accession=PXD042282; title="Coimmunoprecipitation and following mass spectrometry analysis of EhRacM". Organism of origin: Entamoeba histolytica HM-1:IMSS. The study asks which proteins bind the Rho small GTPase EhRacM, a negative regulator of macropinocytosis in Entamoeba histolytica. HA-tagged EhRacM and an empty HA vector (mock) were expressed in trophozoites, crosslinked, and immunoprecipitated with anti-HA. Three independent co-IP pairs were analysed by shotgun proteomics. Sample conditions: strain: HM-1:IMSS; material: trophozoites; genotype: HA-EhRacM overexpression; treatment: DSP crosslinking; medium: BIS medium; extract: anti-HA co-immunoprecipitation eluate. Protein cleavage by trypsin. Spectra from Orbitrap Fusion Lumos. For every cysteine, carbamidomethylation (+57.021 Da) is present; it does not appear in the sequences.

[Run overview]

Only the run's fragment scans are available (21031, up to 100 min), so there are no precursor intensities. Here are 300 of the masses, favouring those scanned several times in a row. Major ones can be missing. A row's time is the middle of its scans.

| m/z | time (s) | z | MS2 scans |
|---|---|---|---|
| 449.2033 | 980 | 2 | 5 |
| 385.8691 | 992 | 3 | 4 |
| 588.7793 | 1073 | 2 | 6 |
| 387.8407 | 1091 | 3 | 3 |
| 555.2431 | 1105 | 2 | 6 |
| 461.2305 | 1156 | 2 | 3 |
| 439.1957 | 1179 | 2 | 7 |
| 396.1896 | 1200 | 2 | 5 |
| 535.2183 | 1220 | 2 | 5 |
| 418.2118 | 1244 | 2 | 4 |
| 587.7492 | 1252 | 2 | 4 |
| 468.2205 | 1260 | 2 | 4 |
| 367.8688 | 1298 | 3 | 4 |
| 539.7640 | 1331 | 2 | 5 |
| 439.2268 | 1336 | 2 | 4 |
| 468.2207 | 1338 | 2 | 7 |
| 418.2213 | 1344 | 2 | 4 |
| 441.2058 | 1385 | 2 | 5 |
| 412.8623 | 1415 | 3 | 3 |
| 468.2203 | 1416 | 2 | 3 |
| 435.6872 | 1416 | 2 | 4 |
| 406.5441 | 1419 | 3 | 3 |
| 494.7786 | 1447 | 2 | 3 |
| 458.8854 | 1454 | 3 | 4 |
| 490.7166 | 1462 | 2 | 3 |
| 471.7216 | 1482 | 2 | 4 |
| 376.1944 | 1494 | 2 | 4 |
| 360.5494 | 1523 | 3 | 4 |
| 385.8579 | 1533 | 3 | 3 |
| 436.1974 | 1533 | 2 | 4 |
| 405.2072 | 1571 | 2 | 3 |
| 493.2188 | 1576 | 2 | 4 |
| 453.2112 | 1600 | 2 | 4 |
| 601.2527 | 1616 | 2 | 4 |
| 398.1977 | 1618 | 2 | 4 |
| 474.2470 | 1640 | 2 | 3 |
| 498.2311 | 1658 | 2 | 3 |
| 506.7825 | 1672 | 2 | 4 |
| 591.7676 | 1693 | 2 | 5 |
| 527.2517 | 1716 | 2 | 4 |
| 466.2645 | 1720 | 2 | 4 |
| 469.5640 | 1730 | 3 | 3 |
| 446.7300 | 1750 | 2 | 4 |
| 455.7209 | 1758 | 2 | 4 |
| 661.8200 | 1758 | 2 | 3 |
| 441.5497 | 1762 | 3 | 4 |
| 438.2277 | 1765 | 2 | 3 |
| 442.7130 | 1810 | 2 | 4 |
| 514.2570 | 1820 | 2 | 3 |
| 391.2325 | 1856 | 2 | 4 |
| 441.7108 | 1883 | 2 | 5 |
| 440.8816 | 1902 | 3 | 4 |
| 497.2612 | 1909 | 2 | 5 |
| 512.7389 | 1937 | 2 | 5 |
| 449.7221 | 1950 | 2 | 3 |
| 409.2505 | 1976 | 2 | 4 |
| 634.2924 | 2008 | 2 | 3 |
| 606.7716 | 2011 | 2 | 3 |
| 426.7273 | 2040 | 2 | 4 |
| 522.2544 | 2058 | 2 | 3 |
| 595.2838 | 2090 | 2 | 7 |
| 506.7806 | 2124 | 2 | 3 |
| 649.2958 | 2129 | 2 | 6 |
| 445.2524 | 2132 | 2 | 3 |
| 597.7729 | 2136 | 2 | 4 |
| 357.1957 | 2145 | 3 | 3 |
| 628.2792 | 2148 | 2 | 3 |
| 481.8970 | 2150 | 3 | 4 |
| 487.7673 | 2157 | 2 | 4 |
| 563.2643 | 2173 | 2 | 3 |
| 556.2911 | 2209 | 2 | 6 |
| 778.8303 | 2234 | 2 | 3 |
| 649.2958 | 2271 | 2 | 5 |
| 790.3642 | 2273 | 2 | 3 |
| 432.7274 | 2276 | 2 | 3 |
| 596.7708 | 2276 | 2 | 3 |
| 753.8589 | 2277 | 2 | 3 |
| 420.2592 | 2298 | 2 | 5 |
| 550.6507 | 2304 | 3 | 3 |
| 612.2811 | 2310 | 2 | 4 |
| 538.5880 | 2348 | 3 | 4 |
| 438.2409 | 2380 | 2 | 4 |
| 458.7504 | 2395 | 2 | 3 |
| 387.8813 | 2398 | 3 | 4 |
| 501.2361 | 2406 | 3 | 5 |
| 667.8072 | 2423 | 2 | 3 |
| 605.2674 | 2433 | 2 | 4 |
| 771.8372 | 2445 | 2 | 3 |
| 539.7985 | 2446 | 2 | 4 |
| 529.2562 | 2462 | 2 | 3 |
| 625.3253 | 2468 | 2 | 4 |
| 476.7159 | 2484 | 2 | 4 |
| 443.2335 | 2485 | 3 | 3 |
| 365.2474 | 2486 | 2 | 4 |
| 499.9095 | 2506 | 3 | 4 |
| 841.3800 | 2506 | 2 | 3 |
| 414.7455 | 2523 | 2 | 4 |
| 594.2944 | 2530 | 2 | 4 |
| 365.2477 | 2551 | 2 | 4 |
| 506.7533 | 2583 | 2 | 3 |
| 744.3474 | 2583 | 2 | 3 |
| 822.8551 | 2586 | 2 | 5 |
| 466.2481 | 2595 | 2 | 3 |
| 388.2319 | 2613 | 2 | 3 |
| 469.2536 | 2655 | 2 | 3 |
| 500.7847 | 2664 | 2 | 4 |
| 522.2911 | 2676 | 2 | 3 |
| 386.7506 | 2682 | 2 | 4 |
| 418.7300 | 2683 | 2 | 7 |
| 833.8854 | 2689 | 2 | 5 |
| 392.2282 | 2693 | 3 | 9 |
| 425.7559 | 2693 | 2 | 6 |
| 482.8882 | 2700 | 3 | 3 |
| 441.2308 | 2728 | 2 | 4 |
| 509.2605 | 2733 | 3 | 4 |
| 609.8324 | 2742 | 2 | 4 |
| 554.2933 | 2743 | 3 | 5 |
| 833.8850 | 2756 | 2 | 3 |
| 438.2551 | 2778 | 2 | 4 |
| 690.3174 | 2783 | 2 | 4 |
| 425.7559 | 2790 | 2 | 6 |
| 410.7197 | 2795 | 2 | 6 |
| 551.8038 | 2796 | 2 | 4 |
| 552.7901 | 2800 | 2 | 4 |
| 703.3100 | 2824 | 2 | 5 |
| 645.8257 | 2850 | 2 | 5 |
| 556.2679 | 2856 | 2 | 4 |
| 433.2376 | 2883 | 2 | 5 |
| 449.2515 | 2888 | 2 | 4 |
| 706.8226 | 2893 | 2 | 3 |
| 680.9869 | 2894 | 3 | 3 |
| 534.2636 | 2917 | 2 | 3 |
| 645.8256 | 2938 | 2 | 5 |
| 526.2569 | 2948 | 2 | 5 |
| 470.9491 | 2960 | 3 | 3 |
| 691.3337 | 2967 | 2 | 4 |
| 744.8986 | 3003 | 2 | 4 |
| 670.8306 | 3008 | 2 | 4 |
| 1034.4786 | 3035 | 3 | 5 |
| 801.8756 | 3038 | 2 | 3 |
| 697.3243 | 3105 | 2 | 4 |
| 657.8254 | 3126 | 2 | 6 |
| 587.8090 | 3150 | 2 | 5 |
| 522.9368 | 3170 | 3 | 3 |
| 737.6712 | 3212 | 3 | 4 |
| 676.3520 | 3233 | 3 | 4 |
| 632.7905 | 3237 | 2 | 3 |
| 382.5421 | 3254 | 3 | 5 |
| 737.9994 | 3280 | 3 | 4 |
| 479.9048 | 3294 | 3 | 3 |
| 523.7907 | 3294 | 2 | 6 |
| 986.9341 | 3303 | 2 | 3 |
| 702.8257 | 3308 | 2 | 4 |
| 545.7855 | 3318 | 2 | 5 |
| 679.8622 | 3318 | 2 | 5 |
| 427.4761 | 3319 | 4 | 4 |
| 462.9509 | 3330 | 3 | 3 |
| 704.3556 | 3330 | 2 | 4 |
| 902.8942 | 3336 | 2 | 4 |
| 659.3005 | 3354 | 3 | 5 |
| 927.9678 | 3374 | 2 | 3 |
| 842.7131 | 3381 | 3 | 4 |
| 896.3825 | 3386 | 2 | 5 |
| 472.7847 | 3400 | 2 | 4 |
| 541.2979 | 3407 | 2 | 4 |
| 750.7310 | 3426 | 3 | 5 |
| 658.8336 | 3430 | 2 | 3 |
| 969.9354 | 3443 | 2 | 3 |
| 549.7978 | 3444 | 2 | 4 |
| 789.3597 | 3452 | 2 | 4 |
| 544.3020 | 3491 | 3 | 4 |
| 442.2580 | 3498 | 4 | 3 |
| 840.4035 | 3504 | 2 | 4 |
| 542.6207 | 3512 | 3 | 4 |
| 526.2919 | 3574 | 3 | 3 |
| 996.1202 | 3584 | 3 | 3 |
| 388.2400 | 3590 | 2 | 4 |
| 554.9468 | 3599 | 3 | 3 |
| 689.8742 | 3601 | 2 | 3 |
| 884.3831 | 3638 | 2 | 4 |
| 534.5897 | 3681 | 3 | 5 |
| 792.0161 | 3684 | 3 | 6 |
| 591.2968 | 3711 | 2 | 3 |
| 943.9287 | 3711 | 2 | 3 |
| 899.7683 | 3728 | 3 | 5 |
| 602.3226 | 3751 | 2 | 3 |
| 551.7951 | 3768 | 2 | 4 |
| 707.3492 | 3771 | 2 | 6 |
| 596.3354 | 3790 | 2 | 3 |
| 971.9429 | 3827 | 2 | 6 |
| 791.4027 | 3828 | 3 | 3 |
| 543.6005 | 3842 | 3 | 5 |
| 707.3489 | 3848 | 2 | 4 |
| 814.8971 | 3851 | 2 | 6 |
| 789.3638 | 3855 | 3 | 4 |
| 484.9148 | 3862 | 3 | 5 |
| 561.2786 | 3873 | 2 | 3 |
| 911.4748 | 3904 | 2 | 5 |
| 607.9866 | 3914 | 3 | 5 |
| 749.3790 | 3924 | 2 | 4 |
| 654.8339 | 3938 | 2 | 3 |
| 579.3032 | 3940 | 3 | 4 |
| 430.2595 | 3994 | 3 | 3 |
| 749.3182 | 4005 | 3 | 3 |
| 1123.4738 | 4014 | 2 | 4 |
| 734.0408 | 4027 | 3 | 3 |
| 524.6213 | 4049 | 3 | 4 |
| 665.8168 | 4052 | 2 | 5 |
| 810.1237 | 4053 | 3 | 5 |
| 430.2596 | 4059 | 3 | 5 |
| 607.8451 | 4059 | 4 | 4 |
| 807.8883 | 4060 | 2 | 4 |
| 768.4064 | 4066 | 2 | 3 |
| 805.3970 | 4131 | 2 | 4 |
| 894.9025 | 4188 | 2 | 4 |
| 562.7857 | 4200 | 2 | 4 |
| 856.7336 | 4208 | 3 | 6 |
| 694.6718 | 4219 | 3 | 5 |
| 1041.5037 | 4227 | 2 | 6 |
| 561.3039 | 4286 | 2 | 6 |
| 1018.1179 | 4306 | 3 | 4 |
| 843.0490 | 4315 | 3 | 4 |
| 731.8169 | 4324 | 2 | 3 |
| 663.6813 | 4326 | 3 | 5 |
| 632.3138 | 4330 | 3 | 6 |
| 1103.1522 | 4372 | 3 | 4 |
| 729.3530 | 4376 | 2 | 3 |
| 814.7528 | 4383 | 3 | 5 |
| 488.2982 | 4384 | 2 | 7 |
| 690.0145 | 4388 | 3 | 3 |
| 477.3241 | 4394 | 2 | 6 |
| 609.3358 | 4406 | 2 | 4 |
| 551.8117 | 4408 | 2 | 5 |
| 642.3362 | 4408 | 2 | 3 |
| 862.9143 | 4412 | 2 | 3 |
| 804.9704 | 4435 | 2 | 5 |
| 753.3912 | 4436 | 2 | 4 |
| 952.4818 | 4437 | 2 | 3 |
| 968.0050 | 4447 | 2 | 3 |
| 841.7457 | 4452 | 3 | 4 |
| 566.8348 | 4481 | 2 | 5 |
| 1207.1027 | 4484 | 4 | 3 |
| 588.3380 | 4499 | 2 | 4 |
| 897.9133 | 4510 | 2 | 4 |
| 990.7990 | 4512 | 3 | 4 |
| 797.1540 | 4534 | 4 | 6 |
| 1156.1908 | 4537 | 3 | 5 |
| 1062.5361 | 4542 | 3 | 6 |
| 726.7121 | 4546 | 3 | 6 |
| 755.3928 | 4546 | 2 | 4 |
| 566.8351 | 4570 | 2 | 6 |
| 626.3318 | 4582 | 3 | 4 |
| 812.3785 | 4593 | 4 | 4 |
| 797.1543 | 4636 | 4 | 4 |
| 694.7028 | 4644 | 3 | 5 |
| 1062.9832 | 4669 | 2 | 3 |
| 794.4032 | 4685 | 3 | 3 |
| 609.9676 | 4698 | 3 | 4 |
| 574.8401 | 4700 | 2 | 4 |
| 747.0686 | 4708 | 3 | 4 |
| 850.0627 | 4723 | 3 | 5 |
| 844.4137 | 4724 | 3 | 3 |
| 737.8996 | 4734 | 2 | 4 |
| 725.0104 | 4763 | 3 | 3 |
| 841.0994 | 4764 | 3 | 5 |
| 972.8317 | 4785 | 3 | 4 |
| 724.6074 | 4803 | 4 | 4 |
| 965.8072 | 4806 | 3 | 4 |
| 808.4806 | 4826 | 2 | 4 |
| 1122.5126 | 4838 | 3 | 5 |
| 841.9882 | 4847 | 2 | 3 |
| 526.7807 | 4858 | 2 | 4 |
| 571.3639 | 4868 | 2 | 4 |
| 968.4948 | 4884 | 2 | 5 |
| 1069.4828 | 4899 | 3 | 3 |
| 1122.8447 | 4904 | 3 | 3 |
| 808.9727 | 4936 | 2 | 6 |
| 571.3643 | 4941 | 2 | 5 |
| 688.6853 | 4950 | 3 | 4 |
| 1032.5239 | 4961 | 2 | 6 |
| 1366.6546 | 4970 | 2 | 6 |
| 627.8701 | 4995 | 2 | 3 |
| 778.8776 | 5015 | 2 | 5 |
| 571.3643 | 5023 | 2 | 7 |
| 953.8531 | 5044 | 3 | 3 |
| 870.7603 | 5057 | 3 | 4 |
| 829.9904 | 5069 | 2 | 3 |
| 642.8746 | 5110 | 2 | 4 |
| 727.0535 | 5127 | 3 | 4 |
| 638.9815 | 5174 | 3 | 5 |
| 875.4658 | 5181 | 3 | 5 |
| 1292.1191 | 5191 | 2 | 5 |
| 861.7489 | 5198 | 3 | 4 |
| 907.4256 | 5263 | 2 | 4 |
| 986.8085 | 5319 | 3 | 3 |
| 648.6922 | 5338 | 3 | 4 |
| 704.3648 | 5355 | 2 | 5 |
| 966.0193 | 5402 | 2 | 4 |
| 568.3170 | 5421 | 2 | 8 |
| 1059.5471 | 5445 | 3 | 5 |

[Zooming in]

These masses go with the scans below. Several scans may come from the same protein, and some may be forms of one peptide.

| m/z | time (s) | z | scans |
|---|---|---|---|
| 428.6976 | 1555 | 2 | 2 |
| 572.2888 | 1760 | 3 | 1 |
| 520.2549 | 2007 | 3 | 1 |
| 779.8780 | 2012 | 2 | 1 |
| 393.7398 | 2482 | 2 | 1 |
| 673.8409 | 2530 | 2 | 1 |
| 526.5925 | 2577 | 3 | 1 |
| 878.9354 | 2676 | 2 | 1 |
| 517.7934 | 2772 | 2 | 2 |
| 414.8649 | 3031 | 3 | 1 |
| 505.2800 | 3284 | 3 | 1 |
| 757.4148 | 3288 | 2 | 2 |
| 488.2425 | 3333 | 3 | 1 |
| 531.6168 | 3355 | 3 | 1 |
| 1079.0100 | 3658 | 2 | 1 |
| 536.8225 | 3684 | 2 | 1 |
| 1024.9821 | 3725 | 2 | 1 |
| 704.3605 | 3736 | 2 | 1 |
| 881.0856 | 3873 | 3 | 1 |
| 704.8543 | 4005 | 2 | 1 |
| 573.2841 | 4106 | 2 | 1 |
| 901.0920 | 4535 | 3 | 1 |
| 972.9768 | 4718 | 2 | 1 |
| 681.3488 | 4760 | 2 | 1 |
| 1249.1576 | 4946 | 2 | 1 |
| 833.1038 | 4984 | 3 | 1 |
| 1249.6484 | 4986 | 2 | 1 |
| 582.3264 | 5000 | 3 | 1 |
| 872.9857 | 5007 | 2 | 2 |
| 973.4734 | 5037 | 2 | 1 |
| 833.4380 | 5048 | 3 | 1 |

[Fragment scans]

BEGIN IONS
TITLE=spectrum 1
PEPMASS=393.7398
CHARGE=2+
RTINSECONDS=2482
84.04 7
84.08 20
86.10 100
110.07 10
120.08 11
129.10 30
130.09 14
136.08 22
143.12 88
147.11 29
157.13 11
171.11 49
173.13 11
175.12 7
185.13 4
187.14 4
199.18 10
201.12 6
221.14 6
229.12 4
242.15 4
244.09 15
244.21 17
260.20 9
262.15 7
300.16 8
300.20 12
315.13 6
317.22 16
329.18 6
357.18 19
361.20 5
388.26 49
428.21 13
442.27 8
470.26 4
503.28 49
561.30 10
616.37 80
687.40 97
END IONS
Ion assignments: 147.11 = y1 | 260.20 = y2 | 317.22 = y3 | 388.26 = y4 | 503.28 = y5 | 616.37 = y6 | 687.40 = y7 | 171.11 = b2 | 470.26 = b5 | 129.10 = y1-H2O | 130.09 = y1-NH3 | 143.12 = a2 | 442.27 = a5 | 157.13 = int AI-CO | 185.13 = int AI | 201.12 = int ID-CO | 229.12 = int ID | 242.15 = int AGL | 244.09 = int DAG | 300.16 = int AID | 357.18 = int IDAG | 84.08 = imm. K-NH3 | 86.10 = imm. L/I
Interpretation: VAIDAGLK
How sure: 0.99
From: Triosephosphate isomerase (TPI, O02611)

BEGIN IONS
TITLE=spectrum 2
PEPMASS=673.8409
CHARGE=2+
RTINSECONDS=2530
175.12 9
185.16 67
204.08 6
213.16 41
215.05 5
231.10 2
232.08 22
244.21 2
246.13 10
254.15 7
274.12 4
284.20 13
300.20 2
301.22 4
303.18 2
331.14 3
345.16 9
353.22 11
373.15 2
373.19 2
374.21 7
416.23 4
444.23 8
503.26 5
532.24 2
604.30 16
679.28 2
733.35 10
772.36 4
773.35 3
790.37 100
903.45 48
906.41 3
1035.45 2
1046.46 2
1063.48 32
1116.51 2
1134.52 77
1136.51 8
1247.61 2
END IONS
Ion assignments: 175.12 = y1 | 303.18 = y2 | 374.21 = y3 | 503.26 = y4 | 604.30 = y5 | 733.35 = y6 | 790.37 = y7 | 903.45 = y8 | 1063.48 = y9 | 532.24 = y9^2+ | 1134.52 = y10 | 1247.61 = y11 | 213.16 = b2 | 284.20 = b3 | 444.23 = b4 | 772.36 = y7-H2O | 773.35 = y7-NH3 | 1046.46 = y9-NH3 | 1116.51 = y10-H2O | 185.16 = a2 | 416.23 = a4 | 204.08 = int AC-CO | 231.10 = int ET | 232.08 = int AC | 246.13 = int CI-CO | 274.12 = int CI | 331.14 = int CIG | 345.16 = int IAC
Interpretation: VIACIGETEAQR
How sure: 0.99
From: Triosephosphate isomerase (TPI, O02611)

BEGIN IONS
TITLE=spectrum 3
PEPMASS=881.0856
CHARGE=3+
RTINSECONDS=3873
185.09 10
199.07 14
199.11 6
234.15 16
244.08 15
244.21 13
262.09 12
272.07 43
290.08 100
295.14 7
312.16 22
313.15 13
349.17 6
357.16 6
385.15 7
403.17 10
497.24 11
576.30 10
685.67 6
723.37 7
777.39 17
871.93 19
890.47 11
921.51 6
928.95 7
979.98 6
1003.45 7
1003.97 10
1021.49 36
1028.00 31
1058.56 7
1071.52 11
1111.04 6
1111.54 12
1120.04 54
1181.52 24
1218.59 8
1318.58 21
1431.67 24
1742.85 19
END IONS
Ion assignments: 234.15 = y2 | 349.17 = y3 | 576.30 = y6 | 723.37 = y7 | 1021.49 = y10 | 1181.52 = y11 | 1318.58 = y12 | 1431.67 = y13 | 1742.85 = y16 | 871.93 = y16^2+ | 928.95 = y17^2+ | 1028.00 = y19^2+ | 1071.52 = y20^2+ | 1120.04 = y21^2+ | 290.08 = b2 | 403.17 = b3 | 1111.04 = y21-H2O^2+ | 1111.54 = y21-NH3^2+ | 272.07 = b2-H2O | 385.15 = b3-H2O | 262.09 = a2 | 185.09 = int PS | 199.11 = int PT | 295.14 = int PTN-H2O | 313.15 = int PTN | 497.24 = int PSPTN
Interpretation: ECIPSPTNPTILHCPSNFGGLDSK
How sure: 0.99
From: Phospholipase B-like (EHI_114320, C4M8M7)

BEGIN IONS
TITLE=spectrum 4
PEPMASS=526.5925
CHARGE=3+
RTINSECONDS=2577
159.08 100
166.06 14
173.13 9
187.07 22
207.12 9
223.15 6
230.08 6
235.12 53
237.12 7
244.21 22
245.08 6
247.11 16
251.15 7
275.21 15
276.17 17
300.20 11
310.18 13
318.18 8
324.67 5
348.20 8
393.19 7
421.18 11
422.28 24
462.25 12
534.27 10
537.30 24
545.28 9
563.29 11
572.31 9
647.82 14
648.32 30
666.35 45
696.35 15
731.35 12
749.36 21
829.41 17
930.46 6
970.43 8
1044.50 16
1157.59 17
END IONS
Ion assignments: 275.21 = y2 | 422.28 = y3 | 537.30 = y4 | 666.35 = y5 | 829.41 = y6 | 930.46 = y7 | 1044.50 = y8 | 1157.59 = y9 | 647.82 = y10^2+ | 696.35 = y11^2+ | 187.07 = b2 | 421.18 = b4 | 534.27 = b5 | 749.36 = b7 | 324.67 = y5-H2O^2+ | 731.35 = b7-H2O | 159.08 = a2 | 393.19 = a4 | 207.12 = int PH-CO | 223.15 = int HI-CO | 235.12 = int PH | 245.08 = int ED | 251.15 = int HI | 276.17 = int FK | 348.20 = int PHI | 462.25 = int PHIN | 563.29 = int PHINT
Interpretation: DAPHINTYEDFKK
How sure: 0.99
From: Phospholipase B-like (EHI_114320, C4M8M7)

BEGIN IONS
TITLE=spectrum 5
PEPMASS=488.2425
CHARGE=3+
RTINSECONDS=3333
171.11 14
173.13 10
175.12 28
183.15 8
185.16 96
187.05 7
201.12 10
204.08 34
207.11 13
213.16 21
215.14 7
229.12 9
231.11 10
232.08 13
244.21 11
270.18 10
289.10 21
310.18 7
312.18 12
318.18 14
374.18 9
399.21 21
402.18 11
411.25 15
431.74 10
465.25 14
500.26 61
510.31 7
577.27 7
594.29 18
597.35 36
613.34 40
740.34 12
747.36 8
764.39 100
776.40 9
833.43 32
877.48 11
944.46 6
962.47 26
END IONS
Ion assignments: 175.12 = y1 | 312.18 = y2 | 399.21 = y3 | 500.26 = y4 | 613.34 = y5 | 776.40 = y6 | 833.43 = y7 | 962.47 = y8 | 232.08 = b2 | 289.10 = b3 | 402.18 = b4 | 944.46 = y8-H2O | 204.08 = a2 | 374.18 = a4
Interpretation: CAGLVEGYLTSHR
How sure: 0.99
From: Phospholipase B-like (EHI_114320, C4M8M7)
Apparently also in the isolation window: VIGIEFNGK, 2+, precursor 488.78. Ions: 213.16 = b2 | 270.18 = b3 | 318.18 = y3 | 465.25 = y4 | 594.29 = y5 | 764.39 = y7 | 877.48 = y8

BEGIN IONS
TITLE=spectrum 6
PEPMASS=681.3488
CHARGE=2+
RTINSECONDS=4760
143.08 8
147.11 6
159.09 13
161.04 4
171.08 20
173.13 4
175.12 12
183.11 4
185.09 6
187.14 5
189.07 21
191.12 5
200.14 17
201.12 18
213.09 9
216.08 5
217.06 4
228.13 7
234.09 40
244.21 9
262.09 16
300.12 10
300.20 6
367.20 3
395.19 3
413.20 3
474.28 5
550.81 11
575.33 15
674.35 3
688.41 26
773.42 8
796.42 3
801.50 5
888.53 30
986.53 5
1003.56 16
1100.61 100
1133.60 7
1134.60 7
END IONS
Ion assignments: 175.12 = y1 | 474.28 = y3 | 575.33 = y4 | 688.41 = y5 | 801.50 = y6 | 888.53 = y7 | 1003.56 = y8 | 1100.61 = y9 | 550.81 = y9^2+ | 262.09 = b2 | 986.53 = y8-NH3 | 234.09 = a2 | 173.13 = int SI-CO | 183.11 = int SI-H2O | 185.09 = int PD-CO | 201.12 = int SI | 213.09 = int PD | 300.12 = int PDS | 413.20 = int PDSI | 159.09 = imm. W
Interpretation: CTPDSILTWIR
How sure: 0.99
From: Phospholipase B-like (EHI_114320, C4M8M7)

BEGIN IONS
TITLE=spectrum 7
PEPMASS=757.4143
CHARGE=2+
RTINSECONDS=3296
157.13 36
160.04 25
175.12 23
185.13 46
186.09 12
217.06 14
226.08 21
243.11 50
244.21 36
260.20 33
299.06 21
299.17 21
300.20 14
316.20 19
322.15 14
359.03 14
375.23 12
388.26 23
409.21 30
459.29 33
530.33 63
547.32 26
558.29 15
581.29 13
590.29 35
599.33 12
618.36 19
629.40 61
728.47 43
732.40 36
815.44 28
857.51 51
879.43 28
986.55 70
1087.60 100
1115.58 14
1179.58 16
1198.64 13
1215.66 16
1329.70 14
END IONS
Ion assignments: 260.20 = y2 | 388.26 = y3 | 459.29 = y4 | 530.33 = y5 | 629.40 = y6 | 728.47 = y7 | 857.51 = y8 | 986.55 = y9 | 1087.60 = y10 | 1215.66 = y11 | 1329.70 = y12 | 185.13 = b2 | 299.17 = b3 | 1198.64 = y11-NH3 | 599.33 = y11-H2O^2+ | 157.13 = a2 | 186.09 = int AN | 243.11 = int NQ
Interpretation: IANQTEEVVAAQLK
How sure: 0.99
From: Triosephosphate isomerase (TPI, O02611)

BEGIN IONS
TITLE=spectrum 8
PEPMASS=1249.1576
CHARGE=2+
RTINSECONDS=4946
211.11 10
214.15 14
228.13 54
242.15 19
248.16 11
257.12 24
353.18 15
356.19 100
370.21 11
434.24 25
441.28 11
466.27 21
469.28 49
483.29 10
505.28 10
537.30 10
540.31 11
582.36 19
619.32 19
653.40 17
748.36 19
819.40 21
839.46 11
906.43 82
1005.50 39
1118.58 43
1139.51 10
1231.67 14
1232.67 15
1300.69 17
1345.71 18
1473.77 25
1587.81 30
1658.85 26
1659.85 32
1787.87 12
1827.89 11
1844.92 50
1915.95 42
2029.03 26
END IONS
Ion assignments: 248.16 = y2 | 434.24 = y3 | 505.28 = y4 | 619.32 = y5 | 748.36 = y6 | 819.40 = y7 | 906.43 = y8 | 1005.50 = y9 | 1118.58 = y10 | 1231.67 = y11 | 1345.71 = y12 | 1473.77 = y14 | 1587.81 = y15 | 1658.85 = y16 | 1844.92 = y18 | 1915.95 = y19 | 2029.03 = y20 | 228.13 = b2 | 356.19 = b3 | 469.28 = b4 | 582.36 = b5 | 653.40 = b6 | 839.46 = b8 | 1827.89 = y18-NH3 | 211.11 = b2-NH3 | 441.28 = a4 | 214.15 = int QI-CO | 242.15 = int QI | 257.12 = int QQ | 370.21 = int QQI | 483.29 = int QQIL | 1232.67 = y11 M+1 | 1659.85 = y16 M+1
Interpretation: VQQILAGEANGANILVSAENAWTK
How sure: 0.99
From: Triosephosphate isomerase (TPI, O02611)

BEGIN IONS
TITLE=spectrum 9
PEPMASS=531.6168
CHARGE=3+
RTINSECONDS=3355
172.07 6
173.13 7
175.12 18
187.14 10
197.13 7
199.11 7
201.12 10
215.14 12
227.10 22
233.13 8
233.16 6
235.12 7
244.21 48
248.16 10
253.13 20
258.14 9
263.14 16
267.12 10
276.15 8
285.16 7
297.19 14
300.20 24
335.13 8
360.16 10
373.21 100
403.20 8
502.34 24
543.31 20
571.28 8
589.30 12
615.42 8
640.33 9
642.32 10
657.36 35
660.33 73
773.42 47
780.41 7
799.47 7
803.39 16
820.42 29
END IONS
Ion assignments: 276.15 = y2 | 373.21 = y3 | 543.31 = y5 | 657.36 = y6 | 820.42 = y7 | 589.30 = b5 | 660.33 = b6 | 773.42 = b7 | 258.14 = y2-H2O | 640.33 = y6-NH3 | 803.39 = y7-NH3 | 571.28 = b5-H2O | 642.32 = b6-H2O | 172.07 = int NG | 199.11 = int PE-CO | 227.10 = int PE | 285.16 = int NGL | 335.13 = int YNG | 360.16 = int PFD
Interpretation: KPFDTAIYNGLPEK
How sure: 0.99
From: Phospholipase B-like (EHI_114320, C4M8M7)

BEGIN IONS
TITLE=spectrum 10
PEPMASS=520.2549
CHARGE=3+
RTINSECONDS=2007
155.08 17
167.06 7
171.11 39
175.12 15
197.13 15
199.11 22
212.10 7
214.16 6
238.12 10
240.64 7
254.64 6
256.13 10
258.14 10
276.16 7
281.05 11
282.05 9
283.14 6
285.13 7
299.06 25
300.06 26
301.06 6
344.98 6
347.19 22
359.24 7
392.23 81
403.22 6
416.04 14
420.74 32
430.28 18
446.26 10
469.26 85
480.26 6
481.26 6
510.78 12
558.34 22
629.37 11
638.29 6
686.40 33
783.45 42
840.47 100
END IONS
Ion assignments: 276.16 = y2 | 347.19 = y3 | 446.26 = y4 | 258.14 = y2-H2O | 254.64 = b4-H2O^2+ | 638.29 = b5-NH3 | 214.16 = a2
Interpretation: QIFHESNEQVAEK
How sure: 0.90
From: Triosephosphate isomerase (TPI, O02611)

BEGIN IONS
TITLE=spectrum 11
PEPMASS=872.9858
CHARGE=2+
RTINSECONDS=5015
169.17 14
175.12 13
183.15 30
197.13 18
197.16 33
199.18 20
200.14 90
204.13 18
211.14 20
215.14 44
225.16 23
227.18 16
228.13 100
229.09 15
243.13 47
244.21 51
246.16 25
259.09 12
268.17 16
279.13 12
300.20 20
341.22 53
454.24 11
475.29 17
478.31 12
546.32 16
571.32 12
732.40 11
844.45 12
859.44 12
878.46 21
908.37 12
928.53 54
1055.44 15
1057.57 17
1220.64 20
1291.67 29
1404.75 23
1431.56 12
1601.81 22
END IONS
Ion assignments: 204.13 = y2 | 475.29 = y5 | 546.32 = y6 | 732.40 = y7 | 928.53 = y9 | 1057.57 = y10 | 1220.64 = y11 | 1291.67 = y12 | 1404.75 = y13 | 228.13 = b2 | 341.22 = b3 | 200.14 = a2 | 197.13 = int PV | 199.18 = int II-CO | 227.18 = int II | 454.24 = int PVWA
Interpretation: NIILAYEPVWAIGTGK
How sure: 0.99
From: Triosephosphate isomerase (TPI, O02611)

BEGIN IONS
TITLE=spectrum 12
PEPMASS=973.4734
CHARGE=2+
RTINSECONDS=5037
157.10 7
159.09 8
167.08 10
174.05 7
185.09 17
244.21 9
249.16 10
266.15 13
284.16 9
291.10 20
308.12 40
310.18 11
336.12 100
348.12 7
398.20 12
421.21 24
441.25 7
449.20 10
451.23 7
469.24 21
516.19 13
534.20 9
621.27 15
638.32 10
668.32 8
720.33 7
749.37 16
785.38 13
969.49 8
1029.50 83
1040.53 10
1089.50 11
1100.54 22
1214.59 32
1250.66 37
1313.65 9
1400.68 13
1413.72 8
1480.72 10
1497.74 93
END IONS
Ion assignments: 310.18 = y2 | 638.32 = y5 | 785.38 = y6 | 1029.50 = y8 | 1100.54 = y9 | 1214.59 = y10 | 1313.65 = y11 | 1400.68 = y12 | 1497.74 = y13 | 749.37 = y13^2+ | 336.12 = b3 | 449.20 = b4 | 1480.72 = y13-NH3 | 308.12 = a3 | 421.21 = a4 | 157.10 = int PS-CO | 167.08 = int PS-H2O | 185.09 = int PS | 266.15 = int PSV-H2O | 284.16 = int PSV | 398.20 = int PSVN | 469.24 = int PSVNA | 621.27 = int PFFND | 720.33 = int PFFNDV
Interpretation: N(+0.98)GYIPSVNAPFFNDVYK
How sure: 0.95
From: Phospholipase B-like (EHI_114320, C4M8M7)

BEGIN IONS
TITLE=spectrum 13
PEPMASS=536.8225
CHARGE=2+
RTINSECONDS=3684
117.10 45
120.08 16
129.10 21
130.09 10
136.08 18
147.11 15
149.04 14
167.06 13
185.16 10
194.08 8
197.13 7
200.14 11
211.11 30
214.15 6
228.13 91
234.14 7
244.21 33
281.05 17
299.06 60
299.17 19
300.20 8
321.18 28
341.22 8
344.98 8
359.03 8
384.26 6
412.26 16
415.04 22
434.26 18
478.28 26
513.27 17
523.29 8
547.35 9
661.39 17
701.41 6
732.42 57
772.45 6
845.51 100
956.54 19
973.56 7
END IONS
Ion assignments: 147.11 = y1 | 234.14 = y2 | 321.18 = y3 | 434.26 = y4 | 547.35 = y5 | 661.39 = y6 | 732.42 = y7 | 845.51 = y8 | 973.56 = y9 | 228.13 = b2 | 341.22 = b3 | 412.26 = b4 | 129.10 = y1-H2O | 130.09 = y1-NH3 | 956.54 = y9-NH3 | 478.28 = y9-H2O^2+ | 211.11 = b2-NH3 | 200.14 = a2 | 384.26 = a4 | 299.17 = int IAN
Interpretation: VQIANLLSSK
How sure: 0.99
From: Phospholipase B-like (EHI_114320, C4M8M7)

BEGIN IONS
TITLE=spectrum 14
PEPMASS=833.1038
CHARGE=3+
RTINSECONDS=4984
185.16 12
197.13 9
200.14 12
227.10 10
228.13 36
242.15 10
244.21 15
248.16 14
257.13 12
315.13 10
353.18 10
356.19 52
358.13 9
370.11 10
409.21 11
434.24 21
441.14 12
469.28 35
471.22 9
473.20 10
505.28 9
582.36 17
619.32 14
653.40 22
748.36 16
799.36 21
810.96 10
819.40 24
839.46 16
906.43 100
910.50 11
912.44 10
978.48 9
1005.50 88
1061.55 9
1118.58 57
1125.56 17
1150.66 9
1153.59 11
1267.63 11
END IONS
Same neutral mass as scan 8, in a different charge state. Shared peaks include scan 8's y3, y4, y5, y6, y7, y8, y9 and y10.
Ion assignments: 248.16 = y2 | 434.24 = y3 | 505.28 = y4 | 619.32 = y5 | 748.36 = y6 | 819.40 = y7 | 906.43 = y8 | 1005.50 = y9 | 1118.58 = y10 | 228.13 = b2 | 356.19 = b3 | 469.28 = b4 | 582.36 = b5 | 653.40 = b6 | 839.46 = b8 | 910.50 = b9 | 200.14 = a2 | 242.15 = int QI | 257.13 = int QQ | 315.13 = int EAN
Interpretation: VQQILAGEANGANILVSAENAWTK
How sure: 0.99
From: Triosephosphate isomerase (TPI, O02611)

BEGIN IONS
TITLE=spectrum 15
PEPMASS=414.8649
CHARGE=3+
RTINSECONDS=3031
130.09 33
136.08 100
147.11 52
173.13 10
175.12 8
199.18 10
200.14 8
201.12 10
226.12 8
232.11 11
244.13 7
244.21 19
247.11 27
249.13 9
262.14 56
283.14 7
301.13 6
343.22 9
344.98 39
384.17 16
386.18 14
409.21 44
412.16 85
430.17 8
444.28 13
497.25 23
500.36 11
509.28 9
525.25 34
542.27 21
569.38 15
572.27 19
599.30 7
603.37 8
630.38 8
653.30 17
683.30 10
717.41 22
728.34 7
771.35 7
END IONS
Ion assignments: 147.11 = y1 | 262.14 = y2 | 409.21 = y3 | 572.27 = y4 | 430.17 = b3 | 130.09 = y1-NH3 | 244.13 = y2-H2O | 683.30 = y5-NH3 | 412.16 = b3-H2O | 525.25 = b4-H2O | 653.30 = b5-H2O | 301.13 = int YH | 542.27 = int YHIQ | 136.08 = imm. Y
Interpretation: EYHIQYFDK
How sure: 0.99
From: Phospholipase B-like (EHI_114320, C4M8M7)

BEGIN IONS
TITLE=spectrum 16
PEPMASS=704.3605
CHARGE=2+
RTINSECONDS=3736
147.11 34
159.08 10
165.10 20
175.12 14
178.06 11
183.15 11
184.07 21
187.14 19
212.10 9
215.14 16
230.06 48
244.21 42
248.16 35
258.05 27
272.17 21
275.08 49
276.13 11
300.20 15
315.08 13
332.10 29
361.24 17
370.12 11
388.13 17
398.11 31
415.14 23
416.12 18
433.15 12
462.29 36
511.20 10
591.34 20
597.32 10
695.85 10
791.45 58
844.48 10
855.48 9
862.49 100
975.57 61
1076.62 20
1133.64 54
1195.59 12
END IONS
Ion assignments: 147.11 = y1 | 248.16 = y2 | 361.24 = y3 | 462.29 = y4 | 591.34 = y5 | 791.45 = y7 | 862.49 = y8 | 975.57 = y9 | 1076.62 = y10 | 1133.64 = y11 | 275.08 = b2 | 332.10 = b3 | 433.15 = b4 | 844.48 = y8-H2O | 258.05 = b2-NH3 | 315.08 = b3-NH3 | 415.14 = b4-H2O | 416.12 = b4-NH3 | 695.85 = prec-NH3^2+ | 159.08 = int GT | 187.14 = int TL-CO | 215.14 = int TL
Interpretation: CNGTLASIETLTK
How sure: 0.99
From: Triosephosphate isomerase (TPI, O02611)

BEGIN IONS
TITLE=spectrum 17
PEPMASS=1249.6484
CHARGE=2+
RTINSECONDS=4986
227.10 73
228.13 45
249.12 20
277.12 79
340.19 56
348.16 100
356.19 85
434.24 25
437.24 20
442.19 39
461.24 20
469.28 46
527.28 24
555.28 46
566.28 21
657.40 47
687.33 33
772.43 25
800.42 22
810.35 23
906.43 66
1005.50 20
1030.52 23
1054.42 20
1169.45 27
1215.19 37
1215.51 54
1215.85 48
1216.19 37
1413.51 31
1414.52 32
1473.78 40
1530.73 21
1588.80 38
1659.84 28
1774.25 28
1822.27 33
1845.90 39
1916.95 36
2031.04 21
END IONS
Relative to scan 8, this peptide measures about 0.98 Da heavier. The peaks in common include scan 8's b2, b3, b4, y3, y8, y9 and y14. Shifted by that mass: that scan's y15 to 1588.80, y16 to 1659.84, y18 to 1845.90, y19 to 1916.95.
Ion assignments: 434.24 = y3 | 906.43 = y8 | 1005.50 = y9 | 1473.78 = y14 | 1588.80 = y15 | 1659.84 = y16 | 1845.90 = y18 | 1916.95 = y19 | 228.13 = b2 | 356.19 = b3 | 469.28 = b4
Interpretation: VQQILAGEAN(+0.98)GANILVSAENAWTK
How sure: 0.90
From: Triosephosphate isomerase (TPI, O02611)

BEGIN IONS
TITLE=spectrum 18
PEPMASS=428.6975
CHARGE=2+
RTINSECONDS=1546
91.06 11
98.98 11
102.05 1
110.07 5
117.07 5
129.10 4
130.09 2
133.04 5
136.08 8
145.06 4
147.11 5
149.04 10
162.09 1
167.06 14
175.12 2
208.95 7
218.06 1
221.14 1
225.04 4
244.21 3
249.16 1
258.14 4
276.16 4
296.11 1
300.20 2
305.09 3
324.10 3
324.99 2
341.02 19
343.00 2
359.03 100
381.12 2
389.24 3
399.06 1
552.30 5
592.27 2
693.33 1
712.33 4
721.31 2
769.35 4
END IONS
Ion assignments: 147.11 = y1 | 276.16 = y2 | 389.24 = y3 | 552.30 = y4 | 712.33 = y5 | 769.35 = y6 | 145.06 = b2 | 305.09 = b3 | 129.10 = y1-H2O | 130.09 = y1-NH3 | 258.14 = y2-H2O | 117.07 = a2 | 102.05 = imm. E | 133.04 = imm. C(cam) | 136.08 = imm. Y
Interpretation: SGCYIEK
How sure: 0.99
From: Phospholipase B-like (EHI_114320, C4M8M7)

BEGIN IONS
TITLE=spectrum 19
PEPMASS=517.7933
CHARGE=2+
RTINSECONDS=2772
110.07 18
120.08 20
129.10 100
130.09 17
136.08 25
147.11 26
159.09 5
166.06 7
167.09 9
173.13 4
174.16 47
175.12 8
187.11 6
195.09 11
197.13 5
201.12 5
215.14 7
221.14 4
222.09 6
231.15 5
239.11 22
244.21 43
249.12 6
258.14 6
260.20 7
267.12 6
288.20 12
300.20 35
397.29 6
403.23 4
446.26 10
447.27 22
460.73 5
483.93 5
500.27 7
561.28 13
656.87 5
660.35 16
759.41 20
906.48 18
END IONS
Ion assignments: 147.11 = y1 | 561.28 = y5 | 660.35 = y6 | 759.41 = y7 | 906.48 = y8 | 129.10 = y1-H2O | 130.09 = y1-NH3 | 120.08 = imm. F | 159.09 = imm. W
Interpretation: KFVVGGNWK
How sure: 0.99
From: Triosephosphate isomerase (TPI, O02611)

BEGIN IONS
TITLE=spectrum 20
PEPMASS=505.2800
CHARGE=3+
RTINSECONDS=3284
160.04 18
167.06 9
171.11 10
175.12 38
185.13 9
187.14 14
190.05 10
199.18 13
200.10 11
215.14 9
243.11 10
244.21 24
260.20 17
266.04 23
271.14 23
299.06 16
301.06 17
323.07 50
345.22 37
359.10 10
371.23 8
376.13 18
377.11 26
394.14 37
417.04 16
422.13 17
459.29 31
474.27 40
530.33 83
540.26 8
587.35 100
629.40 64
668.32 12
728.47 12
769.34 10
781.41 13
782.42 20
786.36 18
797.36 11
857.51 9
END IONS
Same neutral mass as scan 7, at another charge and at about the same time. Shared peaks include scan 7's b2, y2, y4, y5, y6, y7 and y8.
Ion assignments: 260.20 = y2 | 459.29 = y4 | 530.33 = y5 | 629.40 = y6 | 728.47 = y7 | 857.51 = y8 | 185.13 = b2 | 786.36 = b7 | 371.23 = y3-NH3 | 769.34 = b7-NH3 | 271.14 = int AAQ
Interpretation: IANQTEEVVAAQLK
How sure: 0.99
From: Triosephosphate isomerase (TPI, O02611)

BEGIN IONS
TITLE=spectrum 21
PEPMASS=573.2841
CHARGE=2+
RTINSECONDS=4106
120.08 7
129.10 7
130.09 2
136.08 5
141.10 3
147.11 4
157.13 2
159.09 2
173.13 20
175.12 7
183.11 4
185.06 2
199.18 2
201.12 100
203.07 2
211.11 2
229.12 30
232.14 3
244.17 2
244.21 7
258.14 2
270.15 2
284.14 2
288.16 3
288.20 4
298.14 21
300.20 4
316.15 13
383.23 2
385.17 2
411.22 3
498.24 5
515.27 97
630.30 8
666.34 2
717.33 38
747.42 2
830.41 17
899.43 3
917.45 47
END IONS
Ion assignments: 175.12 = y1 | 232.14 = y2 | 515.27 = y4 | 630.30 = y5 | 717.33 = y6 | 830.41 = y7 | 917.45 = y8 | 229.12 = b2 | 316.15 = b3 | 498.24 = y4-NH3 | 899.43 = y8-H2O | 211.11 = b2-H2O | 298.14 = b3-H2O | 411.22 = b4-H2O | 201.12 = a2 | 288.16 = a3 | 185.06 = int SD-H2O | 203.07 = int SD | 284.14 = int PW | 159.09 = imm. W
Interpretation: DLSLSDPWGR
How sure: 0.99
From: Phospholipase B-like (EHI_114320, C4M8M7)

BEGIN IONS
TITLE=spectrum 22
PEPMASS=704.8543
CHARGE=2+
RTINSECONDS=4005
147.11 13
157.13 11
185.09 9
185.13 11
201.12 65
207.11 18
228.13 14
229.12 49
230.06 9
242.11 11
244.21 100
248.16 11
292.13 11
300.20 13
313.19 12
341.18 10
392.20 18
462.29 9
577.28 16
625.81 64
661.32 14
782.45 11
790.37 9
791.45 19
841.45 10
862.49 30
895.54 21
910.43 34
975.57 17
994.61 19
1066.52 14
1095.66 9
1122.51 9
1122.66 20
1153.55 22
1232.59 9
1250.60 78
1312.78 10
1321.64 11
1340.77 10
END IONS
Against scan 16, this peptide measures about 0.99 Da heavier. Shared peaks include scan 16's y1, y2, y4, y7, y8 and y9.
Ion assignments: 147.11 = y1 | 248.16 = y2 | 462.29 = y4 | 791.45 = y7 | 862.49 = y8 | 975.57 = y9
Interpretation: CN(+0.98)GTLASIETLTK
How sure: 0.90
From: Triosephosphate isomerase (TPI, O02611)

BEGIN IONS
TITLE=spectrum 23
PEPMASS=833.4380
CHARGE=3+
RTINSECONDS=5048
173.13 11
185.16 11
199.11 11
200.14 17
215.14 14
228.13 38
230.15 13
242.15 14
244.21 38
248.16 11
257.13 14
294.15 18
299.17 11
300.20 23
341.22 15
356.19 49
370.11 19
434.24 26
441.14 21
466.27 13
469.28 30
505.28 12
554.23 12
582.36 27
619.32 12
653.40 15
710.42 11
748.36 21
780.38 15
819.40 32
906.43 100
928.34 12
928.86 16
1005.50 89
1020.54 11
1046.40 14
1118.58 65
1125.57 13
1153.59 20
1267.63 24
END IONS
Same neutral mass as scan 17, at another charge. The peaks in common include scan 17's b2, b3, b4, y3, y8 and y9.
Ion assignments: 248.16 = y2 | 434.24 = y3 | 505.28 = y4 | 619.32 = y5 | 748.36 = y6 | 819.40 = y7 | 906.43 = y8 | 1005.50 = y9 | 1118.58 = y10 | 228.13 = b2 | 356.19 = b3 | 469.28 = b4 | 582.36 = b5 | 653.40 = b6 | 710.42 = b7 | 1153.59 = b12 | 1267.63 = b13 | 230.15 = y2-H2O | 200.14 = a2 | 242.15 = int QI | 257.13 = int QQ | 299.17 = int ANI | 341.22 = int NIL
Interpretation: VQQILAGEAN(+0.98)GANILVSAENAWTK
How sure: 0.85
Competing matches: something else, probability 0.15
From: Triosephosphate isomerase (TPI, O02611)

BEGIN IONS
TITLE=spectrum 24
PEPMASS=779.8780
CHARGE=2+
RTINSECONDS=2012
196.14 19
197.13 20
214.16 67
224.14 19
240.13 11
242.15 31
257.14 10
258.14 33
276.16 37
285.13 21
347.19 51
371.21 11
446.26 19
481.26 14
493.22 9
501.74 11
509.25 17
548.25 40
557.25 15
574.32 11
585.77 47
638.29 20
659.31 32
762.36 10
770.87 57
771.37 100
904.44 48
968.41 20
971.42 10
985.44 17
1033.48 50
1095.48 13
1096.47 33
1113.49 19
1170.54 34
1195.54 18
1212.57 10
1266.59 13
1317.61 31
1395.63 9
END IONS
The same neutral mass as scan 10, in a different charge state and at about the same time. The peaks in common include scan 10's y2, y3 and y4.
Ion assignments: 276.16 = y2 | 347.19 = y3 | 446.26 = y4 | 574.32 = y5 | 904.44 = y8 | 1033.48 = y9 | 1170.54 = y10 | 585.77 = y10^2+ | 1317.61 = y11 | 659.31 = y11^2+ | 242.15 = b2 | 985.44 = b8 | 493.22 = b8^2+ | 1113.49 = b9 | 557.25 = b9^2+ | 1212.57 = b10 | 258.14 = y2-H2O | 224.14 = b2-H2O | 371.21 = b3-H2O | 509.25 = b4-NH3 | 638.29 = b5-NH3 | 968.41 = b8-NH3 | 1095.48 = b9-H2O | 1096.47 = b9-NH3 | 548.25 = b9-H2O^2+ | 1195.54 = b10-NH3 | 214.16 = a2 | 770.87 = prec-H2O^2+ | 771.37 = prec-NH3^2+ | 257.14 = int FH-CO | 285.13 = int FH
Interpretation: QIFHESNEQVAEK
How sure: 0.99
From: Triosephosphate isomerase (TPI, O02611)

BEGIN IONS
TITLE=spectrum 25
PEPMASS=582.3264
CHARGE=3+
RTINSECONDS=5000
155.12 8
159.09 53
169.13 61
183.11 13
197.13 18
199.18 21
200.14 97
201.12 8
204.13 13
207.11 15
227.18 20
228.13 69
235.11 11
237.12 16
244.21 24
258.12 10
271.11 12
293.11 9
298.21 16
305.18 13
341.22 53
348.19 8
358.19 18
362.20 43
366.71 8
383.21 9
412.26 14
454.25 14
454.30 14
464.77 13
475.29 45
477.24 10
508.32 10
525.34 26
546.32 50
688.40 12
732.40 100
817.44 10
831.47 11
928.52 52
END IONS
The same neutral mass as scan 11, in a different charge state and at about the same time. The peaks in common include scan 11's b2, b3, y2, y5, y6, y7 and y9.
Ion assignments: 204.13 = y2 | 305.18 = y3 | 362.20 = y4 | 475.29 = y5 | 546.32 = y6 | 732.40 = y7 | 366.71 = y7^2+ | 831.47 = y8 | 928.52 = y9 | 464.77 = y9^2+ | 228.13 = b2 | 341.22 = b3 | 454.30 = b4 | 525.34 = b5 | 688.40 = b6 | 817.44 = b7 | 358.19 = y7-NH3^2+ | 508.32 = b5-NH3 | 200.14 = a2 | 169.13 = int PV-CO | 197.13 = int PV | 199.18 = int II-CO | 207.11 = int AY-CO | 227.18 = int II | 235.11 = int AY | 258.12 = int WA | 293.11 = int YE | 298.21 = int ILA | 348.19 = int LAY | 383.21 = int PVW | 454.25 = int PVWA | 477.24 = int LAYE | 159.09 = imm. W
Interpretation: NIILAYEPVWAIGTGK
How sure: 0.99
From: Triosephosphate isomerase (TPI, O02611)

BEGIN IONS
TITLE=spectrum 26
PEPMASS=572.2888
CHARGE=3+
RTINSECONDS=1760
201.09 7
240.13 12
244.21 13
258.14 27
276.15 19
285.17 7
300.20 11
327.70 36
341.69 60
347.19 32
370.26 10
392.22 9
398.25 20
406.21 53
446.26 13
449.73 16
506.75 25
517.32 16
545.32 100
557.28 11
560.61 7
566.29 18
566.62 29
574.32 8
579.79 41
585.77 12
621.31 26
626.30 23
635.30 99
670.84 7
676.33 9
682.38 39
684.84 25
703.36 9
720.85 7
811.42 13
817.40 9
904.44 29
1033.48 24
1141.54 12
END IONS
Relative to scan 10, this peptide measures about 156.10 Da heavier. The peaks in common include scan 10's y2, y3 and y4.
Ion assignments: 276.15 = y2 | 347.19 = y3 | 446.26 = y4 | 574.32 = y5 | 703.36 = y6 | 817.40 = y7 | 904.44 = y8 | 1033.48 = y9 | 585.77 = y10^2+ | 285.17 = b2 | 398.25 = b3 | 545.32 = b4 | 682.38 = b5 | 341.69 = b5^2+ | 811.42 = b6 | 406.21 = b6^2+ | 449.73 = b7^2+ | 506.75 = b8^2+ | 1141.54 = b9 | 635.30 = b10^2+ | 684.84 = b11^2+ | 258.14 = y2-H2O | 626.30 = b10-H2O^2+ | 676.33 = b11-NH3^2+ | 370.26 = a3 | 517.32 = a4 | 566.29 = prec-H2O^3+ | 566.62 = prec-NH3^3+ | 201.09 = int AE
Interpretation: RQIFHESNEQVAEK
How sure: 0.99
From: Triosephosphate isomerase (TPI, O02611)

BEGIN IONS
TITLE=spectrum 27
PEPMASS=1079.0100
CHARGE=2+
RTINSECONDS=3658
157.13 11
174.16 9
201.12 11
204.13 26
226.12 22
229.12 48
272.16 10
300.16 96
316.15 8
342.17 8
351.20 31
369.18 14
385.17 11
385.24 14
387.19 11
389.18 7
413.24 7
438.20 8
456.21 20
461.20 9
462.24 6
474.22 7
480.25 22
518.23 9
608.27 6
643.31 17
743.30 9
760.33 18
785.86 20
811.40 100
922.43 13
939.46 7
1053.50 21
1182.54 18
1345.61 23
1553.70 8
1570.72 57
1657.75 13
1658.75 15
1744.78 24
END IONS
Ion assignments: 204.13 = y2 | 351.20 = y3 | 480.25 = y4 | 643.31 = y5 | 811.40 = y7 | 939.46 = y8 | 1053.50 = y9 | 1182.54 = y10 | 1345.61 = y11 | 1570.72 = y13 | 785.86 = y13^2+ | 1657.75 = y14 | 1744.78 = y15 | 229.12 = b2 | 300.16 = b3 | 413.24 = b4 | 462.24 = y4-H2O | 922.43 = y8-NH3 | 1553.70 = y13-NH3 | 201.12 = a2 | 272.16 = a3 | 385.24 = a4 | 226.12 = int PQ | 387.19 = int DAIS | 389.18 = int PQY | 461.20 = int PAYE | 518.23 = int PQYE | 608.27 = int PAYEF | 760.33 = int PQYENQ | 1658.75 = y14 M+1
Interpretation: IDAISSPQYENQPAYEFGK
How sure: 0.99
From: Phospholipase B-like (EHI_114320, C4M8M7)

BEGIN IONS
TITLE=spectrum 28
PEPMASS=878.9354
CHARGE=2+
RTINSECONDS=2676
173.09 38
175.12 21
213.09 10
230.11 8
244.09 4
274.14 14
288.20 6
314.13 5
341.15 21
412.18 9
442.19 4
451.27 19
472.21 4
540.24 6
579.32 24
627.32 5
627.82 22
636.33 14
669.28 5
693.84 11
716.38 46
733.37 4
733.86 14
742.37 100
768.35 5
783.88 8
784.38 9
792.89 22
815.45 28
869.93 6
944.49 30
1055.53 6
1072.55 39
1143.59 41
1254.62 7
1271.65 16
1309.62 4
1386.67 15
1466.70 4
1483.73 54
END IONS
Ion assignments: 175.12 = y1 | 288.20 = y2 | 451.27 = y3 | 579.32 = y4 | 716.38 = y5 | 815.45 = y6 | 944.49 = y7 | 1072.55 = y8 | 1143.59 = y9 | 1271.65 = y10 | 636.33 = y10^2+ | 1386.67 = y11 | 693.84 = y11^2+ | 1483.73 = y12 | 742.37 = y12^2+ | 792.89 = y13^2+ | 173.09 = b2 | 274.14 = b3 | 1055.53 = y8-NH3 | 1254.62 = y10-NH3 | 627.32 = y10-H2O^2+ | 627.82 = y10-NH3^2+ | 1466.70 = y12-NH3 | 733.37 = y12-H2O^2+ | 733.86 = y12-NH3^2+ | 783.88 = y13-H2O^2+ | 784.38 = y13-NH3^2+ | 869.93 = prec-H2O^2+ | 213.09 = int PD | 244.09 = int DQ | 314.13 = int TPD | 341.15 = int PDQ | 412.18 = int PDQA | 442.19 = int TPDQ | 540.24 = int PDQAQ | 669.28 = int PDQAQE
Interpretation: TATPDQAQEVHQYIR
How sure: 0.99
From: Triosephosphate isomerase (TPI, O02611)

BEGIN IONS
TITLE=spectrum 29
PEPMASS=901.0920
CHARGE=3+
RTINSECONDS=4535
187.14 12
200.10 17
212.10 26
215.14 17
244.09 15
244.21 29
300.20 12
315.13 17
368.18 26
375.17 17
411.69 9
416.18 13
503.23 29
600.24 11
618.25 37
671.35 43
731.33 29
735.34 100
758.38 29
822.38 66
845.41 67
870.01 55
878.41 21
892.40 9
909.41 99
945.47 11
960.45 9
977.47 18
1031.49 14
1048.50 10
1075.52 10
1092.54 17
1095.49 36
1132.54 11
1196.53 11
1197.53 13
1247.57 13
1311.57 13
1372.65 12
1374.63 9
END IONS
Ion assignments: 735.34 = y6 | 368.18 = y6^2+ | 822.38 = y7 | 411.69 = y7^2+ | 909.41 = y8 | 1095.49 = y9 | 1196.53 = y10 | 1311.57 = y11 | 215.14 = b2 | 945.47 = b8 | 1092.54 = b9 | 671.35 = y6-CH4SO | 758.38 = y7-CH4SO | 845.41 = y8-CH4SO | 1031.49 = y9-CH4SO | 1132.54 = y10-CH4SO | 1247.57 = y11-CH4SO | 1075.52 = b9-NH3 | 187.14 = a2 | 200.10 = int AQ | 212.10 = int PN | 244.09 = int QD | 315.13 = int AQD | 375.17 = int PNY | 416.18 = int AQDT | 503.23 = int PNYQ | 618.25 = int PNYQD | 731.33 = int PNYQDL | 1197.53 = y10 M+1
Interpretation: LTPNYQDLFVAQDTWSSPTTM(+15.99)NR
How sure: 0.90
From: Phospholipase B-like (EHI_114320, C4M8M7)

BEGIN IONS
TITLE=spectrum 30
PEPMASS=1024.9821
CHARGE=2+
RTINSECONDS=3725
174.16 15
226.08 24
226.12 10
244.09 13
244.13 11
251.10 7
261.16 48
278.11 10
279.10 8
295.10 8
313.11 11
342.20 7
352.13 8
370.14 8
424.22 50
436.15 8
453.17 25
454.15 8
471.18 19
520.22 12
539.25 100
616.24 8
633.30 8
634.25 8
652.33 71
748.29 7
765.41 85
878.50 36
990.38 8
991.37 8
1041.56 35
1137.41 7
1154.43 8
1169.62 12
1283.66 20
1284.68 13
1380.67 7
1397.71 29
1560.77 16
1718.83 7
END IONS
Ion assignments: 261.16 = y2 | 424.22 = y3 | 539.25 = y4 | 652.33 = y5 | 765.41 = y6 | 878.50 = y7 | 1041.56 = y8 | 1169.62 = y9 | 1283.66 = y10 | 1397.71 = y11 | 1560.77 = y12 | 1718.83 = y14 | 244.09 = b2 | 244.13 = y2-NH3 | 1380.67 = y11-NH3 | 226.08 = b2-H2O | 313.11 = b3-H2O | 370.14 = b4-H2O | 471.18 = b5-H2O | 634.25 = b6-H2O | 748.29 = b7-H2O | 990.38 = b9-H2O | 991.37 = b9-NH3 | 1154.43 = b10-NH3 | 251.10 = int DY-CO | 278.11 = int YN | 279.10 = int DY | 342.20 = int IID | 520.22 = int YNNQ
Interpretation: ENSGTYNNQYIIIDYNK
How sure: 0.99
From: Phospholipase B-like (EHI_114320, C4M8M7)

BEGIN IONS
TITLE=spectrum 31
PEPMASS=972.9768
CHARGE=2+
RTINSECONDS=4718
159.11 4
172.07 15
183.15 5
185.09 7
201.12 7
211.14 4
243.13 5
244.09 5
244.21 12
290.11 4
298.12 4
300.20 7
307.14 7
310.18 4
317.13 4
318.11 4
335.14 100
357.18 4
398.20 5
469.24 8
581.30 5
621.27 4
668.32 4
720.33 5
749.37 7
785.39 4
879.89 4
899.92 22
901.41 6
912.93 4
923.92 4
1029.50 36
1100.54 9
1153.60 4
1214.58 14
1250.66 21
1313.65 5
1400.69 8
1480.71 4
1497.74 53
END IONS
Compared with scan 12, the neutral mass is about 0.99 Da lighter. Recurring here: that scan's y6, y8, y9, y10, y11, y12, y13 and y13^2+. Moved by the same mass: that scan's b3 to 335.14.
Ion assignments: 310.18 = y2 | 785.39 = y6 | 1029.50 = y8 | 1100.54 = y9 | 1214.58 = y10 | 1313.65 = y11 | 1400.69 = y12 | 1497.74 = y13 | 749.37 = y13^2+ | 172.07 = b2 | 335.14 = b3 | 1480.71 = y13-NH3 | 317.13 = b3-H2O | 318.11 = b3-NH3 | 307.14 = a3 | 183.15 = int IP-CO | 185.09 = int PS | 211.14 = int IP | 398.20 = int PSVN | 469.24 = int PSVNA | 621.27 = int PFFND | 720.33 = int PFFNDV
Interpretation: NGYIPSVNAPFFNDVYK
How sure: 0.99
From: Phospholipase B-like (EHI_114320, C4M8M7)

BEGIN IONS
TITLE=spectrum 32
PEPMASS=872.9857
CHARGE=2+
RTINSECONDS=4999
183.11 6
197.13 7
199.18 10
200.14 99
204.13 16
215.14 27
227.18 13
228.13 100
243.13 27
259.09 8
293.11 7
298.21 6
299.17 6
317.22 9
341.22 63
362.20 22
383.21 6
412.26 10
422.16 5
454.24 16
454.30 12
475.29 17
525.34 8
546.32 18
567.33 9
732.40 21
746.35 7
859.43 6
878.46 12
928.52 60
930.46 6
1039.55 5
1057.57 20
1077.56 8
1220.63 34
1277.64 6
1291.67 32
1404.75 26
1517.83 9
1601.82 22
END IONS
Same precursor as scan 11 and at about the same time. Recurring here: that scan's y5, y6, y7, y9, y10, y11, y12 and y13.
Ion assignments: 204.13 = y2 | 362.20 = y4 | 475.29 = y5 | 546.32 = y6 | 732.40 = y7 | 928.52 = y9 | 1057.57 = y10 | 1220.63 = y11 | 1291.67 = y12 | 1404.75 = y13 | 1517.83 = y14 | 228.13 = b2 | 341.22 = b3 | 454.30 = b4 | 525.34 = b5 | 1039.55 = y10-H2O | 200.14 = a2 | 197.13 = int PV | 199.18 = int II-CO | 227.18 = int II | 293.11 = int YE | 298.21 = int ILA | 383.21 = int PVW | 454.24 = int PVWA | 567.33 = int PVWAI
Interpretation: NIILAYEPVWAIGTGK
How sure: 0.99
From: Triosephosphate isomerase (TPI, O02611)
Apparently also in the isolation window: ELIEEYLKPQVEAAQGFDEILGK, 3+, precursor 873.79. Ions: 243.13 = b2 | 317.22 = y3 | 878.46 = y8 | 1077.56 = y10 | 1277.64 = y12 | 1601.82 = y15

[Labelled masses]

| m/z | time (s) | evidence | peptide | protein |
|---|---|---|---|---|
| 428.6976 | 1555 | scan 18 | SGCYIEK | Phospholipase B-like (C4M8M7) |
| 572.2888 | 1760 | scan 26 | RQIFHESNEQVAEK | TPI |
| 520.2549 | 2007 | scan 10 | QIFHESNEQVAEK | TPI |
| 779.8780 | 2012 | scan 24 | QIFHESNEQVAEK | TPI |
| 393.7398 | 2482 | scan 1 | VAIDAGLK | TPI |
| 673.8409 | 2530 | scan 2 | VIACIGETEAQR | TPI |
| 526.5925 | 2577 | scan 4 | DAPHINTYEDFKK | Phospholipase B-like (C4M8M7) |
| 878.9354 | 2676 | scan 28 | TATPDQAQEVHQYIR | TPI |
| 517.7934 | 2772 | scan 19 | KFVVGGNWK | TPI |
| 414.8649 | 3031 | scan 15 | EYHIQYFDK | Phospholipase B-like (C4M8M7) |
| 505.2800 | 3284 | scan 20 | IANQTEEVVAAQLK | TPI |
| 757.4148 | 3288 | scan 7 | IANQTEEVVAAQLK | TPI |
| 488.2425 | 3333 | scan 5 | CAGLVEGYLTSHR | Phospholipase B-like (C4M8M7) |
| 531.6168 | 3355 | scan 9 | KPFDTAIYNGLPEK | Phospholipase B-like (C4M8M7) |
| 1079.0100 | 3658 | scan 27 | IDAISSPQYENQPAYEFGK | Phospholipase B-like (C4M8M7) |
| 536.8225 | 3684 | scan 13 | VQIANLLSSK | Phospholipase B-like (C4M8M7) |
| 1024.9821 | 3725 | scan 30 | ENSGTYNNQYIIIDYNK | Phospholipase B-like (C4M8M7) |
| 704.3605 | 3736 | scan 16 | CNGTLASIETLTK | TPI |
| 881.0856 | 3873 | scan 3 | ECIPSPTNPTILHCPSNFGGLDSK | Phospholipase B-like (C4M8M7) |
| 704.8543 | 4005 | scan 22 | CN(+0.98)GTLASIETLTK | TPI |
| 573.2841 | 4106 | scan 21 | DLSLSDPWGR | Phospholipase B-like (C4M8M7) |
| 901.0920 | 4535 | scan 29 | LTPNYQDLFVAQDTWSSPTTM(+15.99)NR | Phospholipase B-like (C4M8M7) |
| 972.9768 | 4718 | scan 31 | NGYIPSVNAPFFNDVYK | Phospholipase B-like (C4M8M7) |
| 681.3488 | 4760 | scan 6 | CTPDSILTWIR | Phospholipase B-like (C4M8M7) |
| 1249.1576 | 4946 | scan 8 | VQQILAGEANGANILVSAENAWTK | TPI |
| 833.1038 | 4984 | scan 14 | VQQILAGEANGANILVSAENAWTK | TPI |
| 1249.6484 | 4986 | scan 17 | VQQILAGEAN(+0.98)GANILVSAENAWTK | TPI |
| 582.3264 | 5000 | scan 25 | NIILAYEPVWAIGTGK | TPI |
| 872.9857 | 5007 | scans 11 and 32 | NIILAYEPVWAIGTGK | TPI |
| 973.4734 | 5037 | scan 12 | N(+0.98)GYIPSVNAPFFNDVYK | Phospholipase B-like (C4M8M7) |
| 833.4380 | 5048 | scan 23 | VQQILAGEAN(+0.98)GANILVSAENAWTK | TPI |

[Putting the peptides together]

- Scans 1, 2, 7, 8, 10, 11, 14, 16, 17, 19, 20, 22, 23, 24, 25, 26, 28 and 32: 10 peptides of Triosephosphate isomerase (TPI, O02611). These scans cover residues 5-26, 54-77, 106-119, 122-155 and 168-198 of its 261 residues.
- Scans 3, 4, 5, 6, 9, 12, 13, 15, 18, 21, 27, 29, 30 and 31: 13 peptides of Phospholipase B-like (EHI_114320, C4M8M7). These scans cover residues 19-25, 76-88, 126-135, 217-239, 243-251, 298-318, 332-348, 382-398, 428-440, 470-493 and 505-537 of its 550 residues.